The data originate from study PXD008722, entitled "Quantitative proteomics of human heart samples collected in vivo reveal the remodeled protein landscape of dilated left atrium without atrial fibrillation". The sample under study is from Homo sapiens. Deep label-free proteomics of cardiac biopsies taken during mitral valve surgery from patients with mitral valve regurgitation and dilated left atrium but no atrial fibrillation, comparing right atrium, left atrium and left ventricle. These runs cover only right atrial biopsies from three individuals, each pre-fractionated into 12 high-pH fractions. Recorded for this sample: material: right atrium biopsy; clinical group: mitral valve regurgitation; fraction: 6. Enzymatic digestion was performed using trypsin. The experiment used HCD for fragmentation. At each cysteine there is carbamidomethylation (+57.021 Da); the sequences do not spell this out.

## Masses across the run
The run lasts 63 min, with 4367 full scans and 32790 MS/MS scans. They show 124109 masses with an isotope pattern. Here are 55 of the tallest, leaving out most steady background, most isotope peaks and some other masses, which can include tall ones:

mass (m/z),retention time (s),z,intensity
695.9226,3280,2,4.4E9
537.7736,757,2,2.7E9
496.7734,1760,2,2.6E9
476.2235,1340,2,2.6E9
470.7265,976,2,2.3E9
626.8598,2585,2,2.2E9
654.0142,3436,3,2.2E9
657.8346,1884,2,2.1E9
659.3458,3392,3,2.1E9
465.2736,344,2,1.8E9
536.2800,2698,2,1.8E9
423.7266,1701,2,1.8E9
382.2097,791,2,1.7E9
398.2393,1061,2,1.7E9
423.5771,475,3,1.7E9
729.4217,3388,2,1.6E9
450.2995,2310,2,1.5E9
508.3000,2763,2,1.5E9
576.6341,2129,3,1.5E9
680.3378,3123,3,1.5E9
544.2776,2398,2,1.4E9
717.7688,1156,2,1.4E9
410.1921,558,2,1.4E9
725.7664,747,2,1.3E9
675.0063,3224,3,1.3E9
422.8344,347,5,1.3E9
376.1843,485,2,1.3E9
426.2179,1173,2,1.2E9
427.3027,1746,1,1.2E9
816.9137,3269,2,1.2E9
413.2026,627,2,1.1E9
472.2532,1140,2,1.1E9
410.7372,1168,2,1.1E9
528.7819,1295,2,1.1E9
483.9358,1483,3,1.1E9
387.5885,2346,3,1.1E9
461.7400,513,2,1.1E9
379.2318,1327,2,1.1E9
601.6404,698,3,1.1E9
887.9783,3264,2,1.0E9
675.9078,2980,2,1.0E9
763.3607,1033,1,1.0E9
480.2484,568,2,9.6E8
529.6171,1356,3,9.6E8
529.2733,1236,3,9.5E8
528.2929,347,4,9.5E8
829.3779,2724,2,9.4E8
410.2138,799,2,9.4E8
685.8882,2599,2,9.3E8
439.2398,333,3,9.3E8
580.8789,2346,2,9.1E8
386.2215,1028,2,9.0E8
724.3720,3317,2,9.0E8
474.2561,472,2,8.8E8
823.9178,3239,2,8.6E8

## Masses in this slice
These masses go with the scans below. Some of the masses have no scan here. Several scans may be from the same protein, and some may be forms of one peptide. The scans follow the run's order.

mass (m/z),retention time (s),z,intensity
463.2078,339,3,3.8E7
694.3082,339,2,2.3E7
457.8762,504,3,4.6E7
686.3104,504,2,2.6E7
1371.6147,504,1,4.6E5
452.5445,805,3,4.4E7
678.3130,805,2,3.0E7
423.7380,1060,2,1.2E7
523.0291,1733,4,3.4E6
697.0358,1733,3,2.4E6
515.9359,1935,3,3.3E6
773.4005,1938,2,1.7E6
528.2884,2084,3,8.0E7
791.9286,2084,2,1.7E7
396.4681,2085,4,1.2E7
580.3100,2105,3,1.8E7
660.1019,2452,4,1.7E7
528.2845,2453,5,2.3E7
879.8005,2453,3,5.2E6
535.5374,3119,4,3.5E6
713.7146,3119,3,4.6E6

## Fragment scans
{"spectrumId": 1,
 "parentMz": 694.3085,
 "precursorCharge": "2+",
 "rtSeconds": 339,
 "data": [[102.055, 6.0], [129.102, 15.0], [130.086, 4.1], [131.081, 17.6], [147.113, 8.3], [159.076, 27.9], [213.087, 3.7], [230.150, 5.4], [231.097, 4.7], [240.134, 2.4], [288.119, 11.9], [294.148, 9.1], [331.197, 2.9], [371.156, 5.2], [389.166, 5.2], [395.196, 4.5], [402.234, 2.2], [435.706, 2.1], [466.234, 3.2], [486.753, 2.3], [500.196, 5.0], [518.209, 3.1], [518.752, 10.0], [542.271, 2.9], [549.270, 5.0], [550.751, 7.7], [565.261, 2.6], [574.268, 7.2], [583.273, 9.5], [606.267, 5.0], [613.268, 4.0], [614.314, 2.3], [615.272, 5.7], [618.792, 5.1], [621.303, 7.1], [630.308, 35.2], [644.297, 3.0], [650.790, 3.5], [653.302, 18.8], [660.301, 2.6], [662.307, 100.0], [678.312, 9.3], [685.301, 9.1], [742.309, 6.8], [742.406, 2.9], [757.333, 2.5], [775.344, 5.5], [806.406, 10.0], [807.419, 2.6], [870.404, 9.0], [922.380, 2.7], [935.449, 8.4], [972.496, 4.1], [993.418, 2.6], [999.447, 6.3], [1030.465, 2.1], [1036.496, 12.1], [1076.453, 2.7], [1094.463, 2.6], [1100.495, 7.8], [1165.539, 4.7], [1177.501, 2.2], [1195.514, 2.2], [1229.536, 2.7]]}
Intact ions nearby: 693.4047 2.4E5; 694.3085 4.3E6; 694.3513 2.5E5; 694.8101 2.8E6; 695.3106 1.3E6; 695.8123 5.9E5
Identified fragments: y1 +K (147.113), y2 +M(ox) (294.148), y3 +T (395.196), y4 +A (466.234), y5 +M(ox) (613.268), y6 +E (742.309), y7 +K (870.404), y7(2+) (435.706), y8 +E (999.447), y9 +T (1100.495), y9(2+) (550.751), y10 +E (1229.536), y10(2+) (615.272), y11(2+) +A (650.790), b2 +SA (159.076), b3 +E (288.119), b4 +T (389.166), b5 +E (518.209), b7 +KE (775.344), b8 +M(ox) (922.380), b9 +A (993.418), b10 +T (1094.463), y1-18 (129.102), y1-17 (130.086), y2-64 (230.150), y3-64 (331.197), y4-64 (402.234), y5-64 (549.270), y6-64 (678.312), y7-64 (806.406), y8-64 (935.449), y9-64 (1036.496), y9-64(2+) (518.752), y10-64 (1165.539), y10-64(2+) (583.273), y10-18(2+) (606.267), y11-64(2+) (618.792), b4-18 (371.156), b5-18 (500.196), b7-18 (757.333), b10-64 (1030.465), b10-18 (1076.453), b11-64 (1177.501), a2 (131.081), prec-64(2+) (662.307), prec-18(2+) (685.301), imm(E) (102.055)
Best candidate: SAETEKEM(ox)ATM(ox)K
Chance of being right: 0.99
Protein: Myosin-6 (MYH6, P13533) (or a close relative)

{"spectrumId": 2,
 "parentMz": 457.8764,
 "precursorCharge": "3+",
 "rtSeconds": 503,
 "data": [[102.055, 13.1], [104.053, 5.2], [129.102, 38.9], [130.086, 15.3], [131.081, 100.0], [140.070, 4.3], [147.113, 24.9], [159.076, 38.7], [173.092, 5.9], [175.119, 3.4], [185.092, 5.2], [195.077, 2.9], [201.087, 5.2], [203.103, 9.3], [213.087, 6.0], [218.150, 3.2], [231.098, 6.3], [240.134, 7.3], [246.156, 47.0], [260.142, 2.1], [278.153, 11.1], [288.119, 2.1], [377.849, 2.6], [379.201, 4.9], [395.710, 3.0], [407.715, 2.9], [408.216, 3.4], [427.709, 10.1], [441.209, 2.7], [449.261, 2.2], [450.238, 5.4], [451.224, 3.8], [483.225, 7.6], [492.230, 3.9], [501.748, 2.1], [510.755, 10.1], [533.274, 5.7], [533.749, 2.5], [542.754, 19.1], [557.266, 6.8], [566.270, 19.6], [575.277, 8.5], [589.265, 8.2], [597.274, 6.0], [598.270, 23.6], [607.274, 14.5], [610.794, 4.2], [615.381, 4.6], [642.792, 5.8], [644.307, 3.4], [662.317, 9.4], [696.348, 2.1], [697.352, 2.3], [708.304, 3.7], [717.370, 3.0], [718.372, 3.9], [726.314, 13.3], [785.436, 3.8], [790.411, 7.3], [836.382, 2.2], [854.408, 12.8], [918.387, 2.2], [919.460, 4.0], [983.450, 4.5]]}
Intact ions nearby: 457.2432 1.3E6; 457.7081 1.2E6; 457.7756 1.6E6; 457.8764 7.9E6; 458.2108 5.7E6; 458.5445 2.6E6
Against scan 1, the neutral mass is about 16.00 Da lighter. The peaks in common include scan 1's b2, b3 and y1. Moved by the same mass: that scan's y2 to 278.153, y3 to 379.201, y4 to 450.238, y5 to 597.274, y6 to 726.314.
Identified fragments: y1 +K (147.113), y2 +M (278.153), y3 +T (379.201), y4 +A (450.238), y5 +M(ox) (597.274), y6 +E (726.314), y7 +K (854.408), y7(2+) (427.709), y8 +E (983.450), y8(2+) (492.230), y9(2+) +T (542.754), y10(2+) +E (607.274), y11(2+) +A (642.792), b2 +SA (159.076), b3 +E (288.119), y1-18 (129.102), y1-17 (130.086), y2-18 (260.142), y5-64 (533.274), y6-64 (662.317), y6-18 (708.304), y7-64 (790.411), y7-64(2+) (395.710), y8-64 (919.460), y8-18(2+) (483.225), y9-64(2+) (510.755), y9-18(2+) (533.749), y10-64(2+) (575.277), y10-18(2+) (598.270), y11-64(2+) (610.794), a2 (131.081), int. AT (173.092), int. AE (201.087), int. ET-28 (203.103), int. ET-18 (213.087), int. ET (231.098), imm(E) (102.055), imm(M) (104.053)
Best candidate: SAETEKEM(ox)ATMK
Chance of being right: 0.99
Protein: Myosin-6 (MYH6, P13533) (or a close relative)

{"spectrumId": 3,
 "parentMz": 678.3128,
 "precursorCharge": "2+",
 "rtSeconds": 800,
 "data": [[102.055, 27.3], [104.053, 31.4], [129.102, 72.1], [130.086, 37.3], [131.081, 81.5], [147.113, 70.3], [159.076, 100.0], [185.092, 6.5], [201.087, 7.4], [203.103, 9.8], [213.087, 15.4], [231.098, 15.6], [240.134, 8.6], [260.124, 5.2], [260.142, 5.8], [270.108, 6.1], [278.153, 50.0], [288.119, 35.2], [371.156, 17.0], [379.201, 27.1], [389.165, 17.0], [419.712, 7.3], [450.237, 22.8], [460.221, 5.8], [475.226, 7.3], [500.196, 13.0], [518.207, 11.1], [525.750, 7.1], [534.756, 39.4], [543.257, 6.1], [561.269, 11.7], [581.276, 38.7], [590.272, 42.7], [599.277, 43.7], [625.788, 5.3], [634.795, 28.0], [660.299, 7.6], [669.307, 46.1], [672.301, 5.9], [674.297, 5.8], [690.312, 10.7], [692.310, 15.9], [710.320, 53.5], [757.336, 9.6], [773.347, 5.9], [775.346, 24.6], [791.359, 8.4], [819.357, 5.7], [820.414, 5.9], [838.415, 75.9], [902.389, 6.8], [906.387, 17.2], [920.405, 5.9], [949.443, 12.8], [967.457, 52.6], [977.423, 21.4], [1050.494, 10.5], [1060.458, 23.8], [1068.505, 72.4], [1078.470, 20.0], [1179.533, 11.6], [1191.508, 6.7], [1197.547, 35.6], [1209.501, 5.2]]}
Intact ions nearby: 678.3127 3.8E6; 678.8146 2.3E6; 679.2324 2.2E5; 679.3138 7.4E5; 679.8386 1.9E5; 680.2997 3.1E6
Against scan 2, this peptide measures about 16.00 Da lighter. The peaks in common include scan 2's b2, b3, y1, y2, y3 and y4. Moved by the same mass, divided by the ion's charge: that scan's y5 to 581.276, y6 to 710.320, y7 to 838.415, y7(2+) to 419.712, y8 to 967.457.
Identified fragments: y1 +K (147.113), y2 +M (278.153), y3 +T (379.201), y4 +A (450.237), y5 +M (581.276), y6 +E (710.320), y7 +K (838.415), y7(2+) (419.712), y8 +E (967.457), y9 +T (1068.505), y9(2+) (534.756), y10 +E (1197.547), y10(2+) (599.277), y11(2+) +A (634.795), b2 +SA (159.076), b3 +E (288.119), b4 +T (389.165), b5 +E (518.207), b7 +KE (775.346), b8 +M (906.387), b9 +A (977.423), b10 +T (1078.470), b11 +M (1209.501), y1-18 (129.102), y1-17 (130.086), y2-18 (260.142), y6-18 (692.310), y8-18 (949.443), y8-18(2+) (475.226), y9-18 (1050.494), y9-18(2+) (525.750), y10-18 (1179.533), y10-18(2+) (590.272), y11-18(2+) (625.788), b3-18 (270.108), b4-18 (371.156), b5-18 (500.196), b7-18 (757.336), b10-18 (1060.458), b11-18 (1191.508), a2 (131.081), a3 (260.124), prec-18(2+) (669.307), int. AE (201.087), int. ET-28 (203.103), int. ET-18 (213.087), int. ET (231.098), int. KEMA (460.221), imm(E) (102.055), imm(M) (104.053)
Best candidate: SAETEKEMATMK
Chance of being right: 0.99
Protein: Myosin-6 (MYH6, P13533) (or a close relative)

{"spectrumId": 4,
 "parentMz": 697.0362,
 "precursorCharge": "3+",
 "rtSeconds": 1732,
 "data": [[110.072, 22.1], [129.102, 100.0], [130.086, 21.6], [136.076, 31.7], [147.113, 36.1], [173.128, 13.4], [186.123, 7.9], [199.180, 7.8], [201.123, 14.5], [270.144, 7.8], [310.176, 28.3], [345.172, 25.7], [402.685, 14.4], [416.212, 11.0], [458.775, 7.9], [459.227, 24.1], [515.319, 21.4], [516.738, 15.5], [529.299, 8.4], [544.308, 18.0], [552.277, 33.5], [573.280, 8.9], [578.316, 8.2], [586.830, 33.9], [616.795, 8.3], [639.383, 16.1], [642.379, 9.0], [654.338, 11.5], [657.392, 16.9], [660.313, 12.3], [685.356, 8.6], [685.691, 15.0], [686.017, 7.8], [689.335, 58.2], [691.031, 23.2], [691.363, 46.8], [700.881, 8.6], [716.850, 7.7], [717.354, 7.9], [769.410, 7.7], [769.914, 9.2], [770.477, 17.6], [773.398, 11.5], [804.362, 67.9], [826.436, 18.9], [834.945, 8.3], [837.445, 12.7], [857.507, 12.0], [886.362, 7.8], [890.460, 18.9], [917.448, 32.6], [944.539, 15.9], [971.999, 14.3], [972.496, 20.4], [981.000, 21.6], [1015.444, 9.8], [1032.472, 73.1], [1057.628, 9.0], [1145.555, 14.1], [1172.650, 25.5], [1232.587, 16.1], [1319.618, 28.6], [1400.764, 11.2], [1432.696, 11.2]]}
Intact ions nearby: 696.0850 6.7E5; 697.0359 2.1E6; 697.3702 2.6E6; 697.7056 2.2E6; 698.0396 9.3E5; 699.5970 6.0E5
Identified fragments: y1 +K (147.113), y2 +Y (310.176), y4 +NQ (552.277), y5 +H (689.335), y5(2+) (345.172), y6 +D (804.362), y6(2+) (402.685), y7 +I (917.448), y7(2+) (459.227), y8 +D (1032.472), y8(2+) (516.738), y9 +L (1145.555), y9(2+) (573.280), y10 +S (1232.587), y10(2+) (616.795), y11 +S (1319.618), y11(2+) (660.313), y12 +L (1432.696), y12(2+) (716.850), y13(2+) +L (773.398), y14(2+) +K (837.445), y17(2+) +GTE (981.000), y17(3+) (654.338), b2 +KG (186.123), b4 +TE (416.212), b5 +K (544.308), b6 +L (657.392), b7 +L (770.477), b8 +S (857.507), b9 +S (944.539), b10 +L (1057.628), b11 +D (1172.650), b11(2+) (586.830), b13 +ID (1400.764), b13(2+) (700.881), b14(2+) +H (769.410), b15(2+) +N (826.436), b16(2+) +Q (890.460), b17(2+) +Y (971.999), y1-18 (129.102), y1-17 (130.086), y8-17 (1015.444), y17-17(2+) (972.496), b3-17 (270.144), b6-18 (639.383), b11-17(2+) (578.316), prec-18(3+) (691.031), prec-17(3+) (691.363), int. LS-28 (173.128), int. LS (201.123), imm(H) (110.072), imm(Y) (136.076), y12(2+) iso1 (717.354), b14(2+) iso1 (769.914)
Best candidate: KGTEKLLSSLDIDHNQYK
Chance of being right: 0.99
Protein: Myosin-6 (MYH6, P13533)

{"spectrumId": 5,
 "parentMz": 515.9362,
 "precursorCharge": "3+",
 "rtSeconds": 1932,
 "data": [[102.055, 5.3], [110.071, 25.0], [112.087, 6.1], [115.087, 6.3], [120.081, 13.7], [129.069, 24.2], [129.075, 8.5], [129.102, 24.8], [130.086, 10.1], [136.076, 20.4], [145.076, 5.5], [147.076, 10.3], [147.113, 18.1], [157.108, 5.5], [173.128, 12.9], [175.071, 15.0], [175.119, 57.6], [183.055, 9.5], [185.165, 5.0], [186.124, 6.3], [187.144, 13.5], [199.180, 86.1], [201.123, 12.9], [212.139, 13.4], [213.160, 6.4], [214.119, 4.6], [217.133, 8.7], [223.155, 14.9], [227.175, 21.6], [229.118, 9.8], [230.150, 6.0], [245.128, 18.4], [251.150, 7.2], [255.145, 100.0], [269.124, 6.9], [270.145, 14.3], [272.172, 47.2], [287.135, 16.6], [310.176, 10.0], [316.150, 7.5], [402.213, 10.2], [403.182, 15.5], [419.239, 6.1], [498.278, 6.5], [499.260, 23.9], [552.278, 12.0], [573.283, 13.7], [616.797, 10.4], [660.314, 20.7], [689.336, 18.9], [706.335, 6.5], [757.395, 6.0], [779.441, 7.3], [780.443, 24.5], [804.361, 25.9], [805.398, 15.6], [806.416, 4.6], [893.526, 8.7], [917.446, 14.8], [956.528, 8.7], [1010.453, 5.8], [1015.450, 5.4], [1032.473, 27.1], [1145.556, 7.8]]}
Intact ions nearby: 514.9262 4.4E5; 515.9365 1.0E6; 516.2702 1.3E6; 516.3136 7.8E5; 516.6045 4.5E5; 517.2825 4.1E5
Relative to scan 4, the neutral mass is about 543.30 Da lighter. The peaks in common include scan 4's y5, y6, y7, y8, y9, y9(2+), y10(2+) and y11(2+). Moved by the same mass: scan 4's b7 to 227.175 (b2 here).
Identified fragments: y1 +K (147.113), y2 +Y (310.176), y4 +NQ (552.278), y5 +H (689.336), y6 +D (804.361), y7 +I (917.446), y8 +D (1032.473), y9 +L (1145.556), y9(2+) (573.283), y10(2+) +S (616.797), y11(2+) +S (660.314), b2 +LL (227.175), y1-18 (129.102), y1-17 (130.086), y2-17(2+) (147.076), y8-17 (1015.450), a2 (199.180), int. SLD (316.150), int. SSLD (403.182), imm(H) (110.071), imm(Y) (136.076)
Best candidate: LLSSLDIDHNQYK
Chance of being right: 0.99
Protein: Myosin-6 (MYH6, P13533) (or a close relative)

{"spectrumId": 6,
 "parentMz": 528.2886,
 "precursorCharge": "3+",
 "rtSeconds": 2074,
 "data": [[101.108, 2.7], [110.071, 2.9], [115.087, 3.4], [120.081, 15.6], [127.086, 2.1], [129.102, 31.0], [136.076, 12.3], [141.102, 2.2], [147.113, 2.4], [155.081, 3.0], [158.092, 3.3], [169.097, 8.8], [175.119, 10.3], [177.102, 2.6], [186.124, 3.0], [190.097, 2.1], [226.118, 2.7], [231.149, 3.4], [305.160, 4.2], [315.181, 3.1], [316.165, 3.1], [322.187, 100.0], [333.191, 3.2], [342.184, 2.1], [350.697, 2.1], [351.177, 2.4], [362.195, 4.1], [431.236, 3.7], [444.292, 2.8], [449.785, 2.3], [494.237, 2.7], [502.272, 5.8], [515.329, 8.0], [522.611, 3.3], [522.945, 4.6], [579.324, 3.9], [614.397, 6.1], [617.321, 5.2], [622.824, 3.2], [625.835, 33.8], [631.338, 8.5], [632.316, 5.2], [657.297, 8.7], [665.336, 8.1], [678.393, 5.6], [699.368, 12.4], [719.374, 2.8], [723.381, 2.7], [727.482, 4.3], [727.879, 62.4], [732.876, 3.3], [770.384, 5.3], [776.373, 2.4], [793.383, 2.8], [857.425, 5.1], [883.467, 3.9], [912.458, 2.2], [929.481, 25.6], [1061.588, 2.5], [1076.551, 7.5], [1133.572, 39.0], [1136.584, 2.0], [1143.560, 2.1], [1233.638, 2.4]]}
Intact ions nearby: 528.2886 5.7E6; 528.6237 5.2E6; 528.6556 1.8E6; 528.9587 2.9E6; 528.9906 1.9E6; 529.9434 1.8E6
Identified fragments: y1 +R (175.119), y2 +F (322.187), y4 +GD (494.237), y5 +Y (657.297), y6 +L (770.384), y7 +I (883.467), y10(2+) +PNR (625.835), y11(2+) +F (699.368), y12(2+) +G (727.879), b2 +KG (186.124), b3 +F (333.191), b6(2+) +PNR (350.697), b11(2+) (631.338), y1-17 (158.092), y2-17 (305.160), y9-17 (1136.584), y10-17 (1233.638), y10-17(2+) (617.321), y12-17(2+) (719.374), b2-17 (169.097), b3-18 (315.181), b3-17 (316.165), b6-17(2+) (342.184), b11-17(2+) (622.824), a1 (101.108), prec-17(3+) (522.611), imm(F) (120.081), imm(Y) (136.076), prec-17(3+) iso1 (522.945)
Best candidate: KGFPNRILYGDFR
Chance of being right: 0.99
Protein: Myosin-6 (MYH6, P13533) (or a close relative)

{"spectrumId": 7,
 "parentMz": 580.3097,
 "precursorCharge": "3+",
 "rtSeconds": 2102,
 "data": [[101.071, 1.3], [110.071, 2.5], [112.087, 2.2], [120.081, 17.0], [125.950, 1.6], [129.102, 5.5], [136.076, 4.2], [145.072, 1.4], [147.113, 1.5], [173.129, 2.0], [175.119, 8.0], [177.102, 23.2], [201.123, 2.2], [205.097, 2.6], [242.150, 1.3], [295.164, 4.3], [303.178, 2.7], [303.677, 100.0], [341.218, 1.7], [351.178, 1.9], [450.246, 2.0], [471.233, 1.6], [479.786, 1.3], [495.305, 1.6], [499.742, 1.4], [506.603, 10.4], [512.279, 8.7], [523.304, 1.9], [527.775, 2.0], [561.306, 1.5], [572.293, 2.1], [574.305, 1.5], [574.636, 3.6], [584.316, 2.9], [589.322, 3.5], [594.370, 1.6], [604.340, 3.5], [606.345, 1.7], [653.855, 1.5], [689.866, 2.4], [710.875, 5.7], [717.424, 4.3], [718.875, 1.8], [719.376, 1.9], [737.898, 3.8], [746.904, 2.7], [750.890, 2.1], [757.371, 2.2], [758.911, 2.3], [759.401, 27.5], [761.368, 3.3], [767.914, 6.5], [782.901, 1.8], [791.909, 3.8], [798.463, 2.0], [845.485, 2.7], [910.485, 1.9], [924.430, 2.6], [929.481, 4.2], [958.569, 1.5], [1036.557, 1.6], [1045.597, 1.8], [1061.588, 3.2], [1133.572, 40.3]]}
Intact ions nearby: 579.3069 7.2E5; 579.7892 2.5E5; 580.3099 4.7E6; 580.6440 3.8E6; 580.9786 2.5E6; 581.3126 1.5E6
Identified fragments: y1 +R (175.119), y2 +Q (303.178), y4 +FR (606.345), y4(2+) (303.677), y7(2+) +YGD (471.233), y8(2+) +L (527.775), y9(2+) +I (584.316), y12(2+) +PNR (767.914), y12(3+) (512.279), b2 +GF (205.097), b5 +PNR (572.293), b7 +IL (798.463), b10 +YGD (1133.572), b12(2+) +FR (718.875), b13(2+) +Q (782.901), y4-17 (589.322), y4-17(2+) (295.164), y6-17 (761.368), y7-17 (924.430), y10-17(2+) (653.855), y11-17(2+) (710.875), y12-18(2+) (758.911), y12-17(2+) (759.401), a2 (177.102), prec-18(3+) (574.305), prec-17(3+) (574.636), int. PNRIL (594.370), imm(Q) (101.071), imm(R-17) (112.087), imm(F) (120.081), imm(Y) (136.076), b12(2+) iso1 (719.376)
Best candidate: GFPNRILYGDFRQR
Chance of being right: 0.99
Protein: Myosin-6 (MYH6, P13533) (or a close relative)

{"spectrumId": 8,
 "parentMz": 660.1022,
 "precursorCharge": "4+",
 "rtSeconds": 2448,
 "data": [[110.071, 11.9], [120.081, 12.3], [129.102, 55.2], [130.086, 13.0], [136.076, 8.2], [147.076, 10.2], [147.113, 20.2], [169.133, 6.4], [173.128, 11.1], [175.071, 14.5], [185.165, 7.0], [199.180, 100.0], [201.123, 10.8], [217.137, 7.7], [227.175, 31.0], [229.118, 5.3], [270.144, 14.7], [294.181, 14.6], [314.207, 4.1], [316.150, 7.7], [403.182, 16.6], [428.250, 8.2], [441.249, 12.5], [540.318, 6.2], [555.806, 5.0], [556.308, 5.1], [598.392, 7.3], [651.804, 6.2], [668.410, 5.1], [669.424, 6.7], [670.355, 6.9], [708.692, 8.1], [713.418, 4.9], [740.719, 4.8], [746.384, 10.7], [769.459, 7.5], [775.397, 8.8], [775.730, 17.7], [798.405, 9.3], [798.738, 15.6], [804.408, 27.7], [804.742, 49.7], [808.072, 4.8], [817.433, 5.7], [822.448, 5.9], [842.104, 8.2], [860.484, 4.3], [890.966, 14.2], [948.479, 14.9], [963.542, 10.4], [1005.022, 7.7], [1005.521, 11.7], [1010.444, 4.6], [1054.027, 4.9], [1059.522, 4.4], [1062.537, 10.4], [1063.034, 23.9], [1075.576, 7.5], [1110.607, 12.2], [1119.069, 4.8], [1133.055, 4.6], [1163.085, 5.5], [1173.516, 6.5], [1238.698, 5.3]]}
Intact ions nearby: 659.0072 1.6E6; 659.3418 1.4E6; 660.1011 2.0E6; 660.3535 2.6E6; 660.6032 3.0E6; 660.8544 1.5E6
Relative to scan 5, the neutral mass is about 1091.59 Da heavier. Recurring here: scan 5's b2 and y1. Moved by the same mass, divided by the ion's charge: that scan's y9(2+) to 1119.069 (y18(2+) here).
Identified fragments: y1 +K (147.113), y2 +F (294.181), y3 +F (441.249), y4 +V (540.318), y5 +K (668.410), y6 +T (769.459), y8 +GH (963.542), y9 +F (1110.607), y9(2+) (555.806), y10 +K (1238.698), y14(2+) (890.966), y15(2+) +D (948.479), y16(2+) +I (1005.022), y16(3+) (670.355), y17(2+) +D (1062.537), y17(3+) (708.692), y18(2+) +L (1119.069), y18(3+) (746.384), y19(3+) +S (775.397), y20(3+) +S (804.408), y21(3+) +L (842.104), b2 +LL (227.175), b3 +S (314.207), y1-18 (129.102), y1-17 (130.086), y17-17(2+) (1054.027), a2 (199.180), int. SS-28 (147.076), int. LS-28 (173.128), int. SS (175.071), int. LS (201.123), int. LD (229.118), int. SLD (316.150), int. SSLD (403.182), imm(H) (110.071), imm(F) (120.081), imm(Y) (136.076), y9(2+) iso1 (556.308), y19(3+) iso1 (775.730), y20(3+) iso1 (804.742), y16(2+) iso1 (1005.521), y17(2+) iso1 (1063.034)
Best candidate: LLSSLDIDHNQYKFGHTKVFFK
Chance of being right: 0.99
Protein: Myosin-6 (MYH6, P13533) (or a close relative)
Probable co-eluting peptide: IMNTFSVVPSPK (2+), giving y4 (428.250), y7 (713.418), y8 (860.484), y10 (1075.576)

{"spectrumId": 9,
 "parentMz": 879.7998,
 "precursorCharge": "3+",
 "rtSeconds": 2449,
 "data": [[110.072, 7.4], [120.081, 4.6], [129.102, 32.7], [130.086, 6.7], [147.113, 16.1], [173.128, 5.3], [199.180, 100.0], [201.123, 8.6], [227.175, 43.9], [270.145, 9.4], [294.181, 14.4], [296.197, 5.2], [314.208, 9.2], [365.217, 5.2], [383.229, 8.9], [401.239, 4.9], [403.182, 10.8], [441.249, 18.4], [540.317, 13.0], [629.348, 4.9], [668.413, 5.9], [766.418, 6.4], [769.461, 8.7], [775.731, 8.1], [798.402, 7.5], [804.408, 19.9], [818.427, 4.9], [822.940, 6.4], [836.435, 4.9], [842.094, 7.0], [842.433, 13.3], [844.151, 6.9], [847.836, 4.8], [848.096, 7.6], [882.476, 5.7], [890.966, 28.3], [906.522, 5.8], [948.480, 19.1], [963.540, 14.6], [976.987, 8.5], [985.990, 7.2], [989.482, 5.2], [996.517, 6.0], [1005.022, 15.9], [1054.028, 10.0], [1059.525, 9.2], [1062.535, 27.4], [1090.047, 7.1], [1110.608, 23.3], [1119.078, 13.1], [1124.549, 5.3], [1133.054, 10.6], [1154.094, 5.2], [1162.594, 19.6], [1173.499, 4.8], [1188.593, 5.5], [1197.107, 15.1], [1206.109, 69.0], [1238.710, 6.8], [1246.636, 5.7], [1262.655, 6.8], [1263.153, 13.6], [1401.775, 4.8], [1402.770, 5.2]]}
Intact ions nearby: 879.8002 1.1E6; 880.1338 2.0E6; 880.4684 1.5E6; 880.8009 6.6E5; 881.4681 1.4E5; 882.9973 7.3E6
The same neutral mass as scan 8, at another charge and at about the same time. Shared peaks include scan 8's y9, y10, y14(2+), y15(2+), y16(2+), y17(2+), y18(2+) and y20(3+).
Identified fragments: y1 +K (147.113), y2 +F (294.181), y3 +F (441.249), y4 +V (540.317), y5 +K (668.413), y6 +T (769.461), y7 +H (906.522), y8 +G (963.540), y9 +F (1110.608), y10 +K (1238.710), y11 +Y (1401.775), y14(2+) +HNQ (890.966), y15(2+) +D (948.480), y16(2+) +I (1005.022), y17(2+) +D (1062.535), y18(2+) +L (1119.078), y19(2+) +S (1162.594), y20(2+) +S (1206.109), y20(3+) (804.408), y21(2+) +L (1262.655), b2 +LL (227.175), b3 +S (314.208), b4 +S (401.239), b6 +LD (629.348), y1-18 (129.102), y1-17 (130.086), y16-17(2+) (996.517), y17-17(2+) (1054.028), y20-18(2+) (1197.107), b3-18 (296.197), b4-18 (383.229), b17-17(2+) (976.987), a2 (199.180), int. LS-28 (173.128), int. LS (201.123), int. SSLD (403.182), imm(H) (110.072), imm(F) (120.081), y21(2+) iso1 (1263.153), y11 iso1 (1402.770)
Best candidate: LLSSLDIDHNQYKFGHTKVFFK
Chance of being right: 0.99
Protein: Myosin-6 (MYH6, P13533) (or a close relative)

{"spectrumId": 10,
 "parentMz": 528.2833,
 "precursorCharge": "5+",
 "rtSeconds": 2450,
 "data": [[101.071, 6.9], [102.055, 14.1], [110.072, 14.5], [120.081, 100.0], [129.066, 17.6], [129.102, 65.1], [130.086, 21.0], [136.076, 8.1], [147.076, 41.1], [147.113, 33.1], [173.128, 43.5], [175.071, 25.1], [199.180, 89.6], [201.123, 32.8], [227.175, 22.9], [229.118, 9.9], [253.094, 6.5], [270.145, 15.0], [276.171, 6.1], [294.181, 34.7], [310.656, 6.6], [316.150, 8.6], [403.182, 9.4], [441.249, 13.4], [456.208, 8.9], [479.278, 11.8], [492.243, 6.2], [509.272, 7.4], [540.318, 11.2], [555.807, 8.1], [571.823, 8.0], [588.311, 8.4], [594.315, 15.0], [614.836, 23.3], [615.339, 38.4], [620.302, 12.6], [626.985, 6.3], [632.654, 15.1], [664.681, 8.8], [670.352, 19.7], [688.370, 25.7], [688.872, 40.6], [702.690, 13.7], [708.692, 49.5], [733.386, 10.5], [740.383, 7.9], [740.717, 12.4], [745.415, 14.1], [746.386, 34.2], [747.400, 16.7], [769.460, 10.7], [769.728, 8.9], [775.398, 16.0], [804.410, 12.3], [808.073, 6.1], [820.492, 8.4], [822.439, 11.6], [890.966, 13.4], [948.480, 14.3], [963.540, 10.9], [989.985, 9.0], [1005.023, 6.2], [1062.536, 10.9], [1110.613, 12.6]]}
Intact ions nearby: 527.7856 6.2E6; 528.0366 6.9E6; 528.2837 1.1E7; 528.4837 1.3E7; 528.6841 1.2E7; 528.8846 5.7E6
Same neutral mass as scan 8, at another charge and at about the same time. The peaks in common include scan 8's y15(2+), y16(2+), y16(3+), y17(2+), y17(3+), y18(3+), y19(3+) and y20(3+).
Identified fragments: y1 +K (147.113), y2 +F (294.181), y3 +F (441.249), y4 +V (540.318), y6 +TK (769.460), y8 +GH (963.540), y9 +F (1110.613), y9(2+) (555.807), y13(2+) (822.439), y14(2+) +H (890.966), y14(3+) (594.315), y15(2+) +D (948.480), y15(3+) (632.654), y16(2+) +I (1005.023), y16(3+) (670.352), y17(2+) +D (1062.536), y17(3+) (708.692), y18(3+) +L (746.386), y19(3+) +S (775.398), y20(3+) +S (804.410), b2 +LL (227.175), y1-18 (129.102), y1-17 (130.086), y2-18 (276.171), a2 (199.180), int. SS-28 (147.076), int. LS-28 (173.128), int. SS (175.071), int. LS (201.123), int. LD (229.118), int. DH (253.094), int. SLD (316.150), int. SSLD (403.182), imm(Q) (101.071), imm(H) (110.072), imm(F) (120.081), imm(Y) (136.076)
Best candidate: LLSSLDIDHNQYKFGHTKVFFK
Chance of being right: 0.99
Protein: Myosin-6 (MYH6, P13533) (or a close relative)
Probable co-eluting peptide: SKEFQLFSSPHGKDLLFK (4+), giving b4 (492.243), b5 (620.302), b6 (733.386), y7 (820.492)

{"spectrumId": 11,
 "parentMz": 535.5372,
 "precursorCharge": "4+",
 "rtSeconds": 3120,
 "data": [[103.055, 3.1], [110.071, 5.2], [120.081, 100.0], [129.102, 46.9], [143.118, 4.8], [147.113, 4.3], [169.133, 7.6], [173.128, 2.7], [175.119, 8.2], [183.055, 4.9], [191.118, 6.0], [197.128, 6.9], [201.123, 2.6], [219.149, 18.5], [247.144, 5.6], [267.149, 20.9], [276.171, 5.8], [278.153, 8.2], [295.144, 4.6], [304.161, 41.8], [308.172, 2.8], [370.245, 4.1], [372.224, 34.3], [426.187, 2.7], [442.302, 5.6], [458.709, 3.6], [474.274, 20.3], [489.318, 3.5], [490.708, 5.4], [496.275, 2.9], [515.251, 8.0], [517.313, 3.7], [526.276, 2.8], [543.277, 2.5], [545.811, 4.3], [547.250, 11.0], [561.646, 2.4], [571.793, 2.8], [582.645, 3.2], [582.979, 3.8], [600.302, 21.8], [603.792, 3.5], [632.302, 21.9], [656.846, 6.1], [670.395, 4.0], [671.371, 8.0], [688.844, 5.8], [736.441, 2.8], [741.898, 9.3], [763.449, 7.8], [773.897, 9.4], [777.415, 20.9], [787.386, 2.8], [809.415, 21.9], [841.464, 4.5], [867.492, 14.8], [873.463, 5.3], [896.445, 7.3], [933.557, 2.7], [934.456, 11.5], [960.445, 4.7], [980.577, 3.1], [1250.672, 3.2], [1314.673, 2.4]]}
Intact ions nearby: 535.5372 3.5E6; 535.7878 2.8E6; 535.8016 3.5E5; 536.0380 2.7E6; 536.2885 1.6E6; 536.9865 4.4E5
Identified fragments: y1 +R (175.119), y2 +E (304.161), y6(2+) (426.187), y7(2+) +E (490.708), y8(2+) +L (547.250), y9(2+) +L (603.792), y10(2+) +G (632.302), y11(2+) +L (688.844), y13(2+) +GL (773.897), y14(2+) +A (809.415), y15(2+) +K (873.463), y15(3+) (582.645), b2 +VF (247.144), b7 (763.449), b9 +LG (933.557), y7-64(2+) (458.709), y8-64(2+) (515.251), y9-64(2+) (571.793), y10-64(2+) (600.302), y11-64(2+) (656.846), y13-64(2+) (741.898), y14-64(2+) (777.415), y15-64(2+) (841.464), a2 (219.149), int. FF-28 (267.149), int. FK (276.171), int. FF (295.144), int. KAGL (370.245), imm(F) (120.081), y15(3+) iso1 (582.979)
Best candidate: VFFKAGLLGLLEEM(ox)RDER
Chance of being right: 0.99
Protein: Myosin-6 (MYH6, P13533) (or a close relative)

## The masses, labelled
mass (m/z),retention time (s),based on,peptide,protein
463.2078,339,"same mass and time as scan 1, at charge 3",SAETEKEM(ox)ATM(ox)K,MYH6 (or a close relative)
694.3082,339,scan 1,SAETEKEM(ox)ATM(ox)K,MYH6 (or a close relative)
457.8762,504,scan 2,SAETEKEM(ox)ATMK,MYH6 (or a close relative)
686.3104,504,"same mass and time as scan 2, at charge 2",SAETEKEM(ox)ATMK,MYH6 (or a close relative)
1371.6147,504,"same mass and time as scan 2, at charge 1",SAETEKEM(ox)ATMK,MYH6 (or a close relative)
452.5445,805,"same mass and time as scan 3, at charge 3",SAETEKEMATMK,MYH6 (or a close relative)
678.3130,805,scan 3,SAETEKEMATMK,MYH6 (or a close relative)
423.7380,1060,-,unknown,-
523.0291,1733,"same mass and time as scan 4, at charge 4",KGTEKLLSSLDIDHNQYK,MYH6
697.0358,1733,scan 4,KGTEKLLSSLDIDHNQYK,MYH6
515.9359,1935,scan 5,LLSSLDIDHNQYK,MYH6 (or a close relative)
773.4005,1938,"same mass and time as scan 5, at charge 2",LLSSLDIDHNQYK,MYH6 (or a close relative)
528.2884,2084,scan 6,KGFPNRILYGDFR,MYH6 (or a close relative)
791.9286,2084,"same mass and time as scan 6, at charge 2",KGFPNRILYGDFR,MYH6 (or a close relative)
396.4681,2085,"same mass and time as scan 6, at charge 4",KGFPNRILYGDFR,MYH6 (or a close relative)
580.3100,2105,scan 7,GFPNRILYGDFRQR,MYH6 (or a close relative)
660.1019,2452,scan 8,LLSSLDIDHNQYKFGHTKVFFK,MYH6 (or a close relative)
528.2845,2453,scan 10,LLSSLDIDHNQYKFGHTKVFFK,MYH6 (or a close relative)
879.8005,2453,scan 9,LLSSLDIDHNQYKFGHTKVFFK,MYH6 (or a close relative)
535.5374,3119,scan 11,VFFKAGLLGLLEEM(ox)RDER,MYH6 (or a close relative)
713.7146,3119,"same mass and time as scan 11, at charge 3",VFFKAGLLGLLEEM(ox)RDER,MYH6 (or a close relative)

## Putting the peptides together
- Scans 1, 2, 3, 4, 5, 6, 7, 8, 9, 10 and 11: 7 peptides of Myosin-6 (MYH6, P13533). These scans cover residues 709-723, 742-782 and 844-855 of its 1939 residues. 6 of the peptides could also come from a close relative.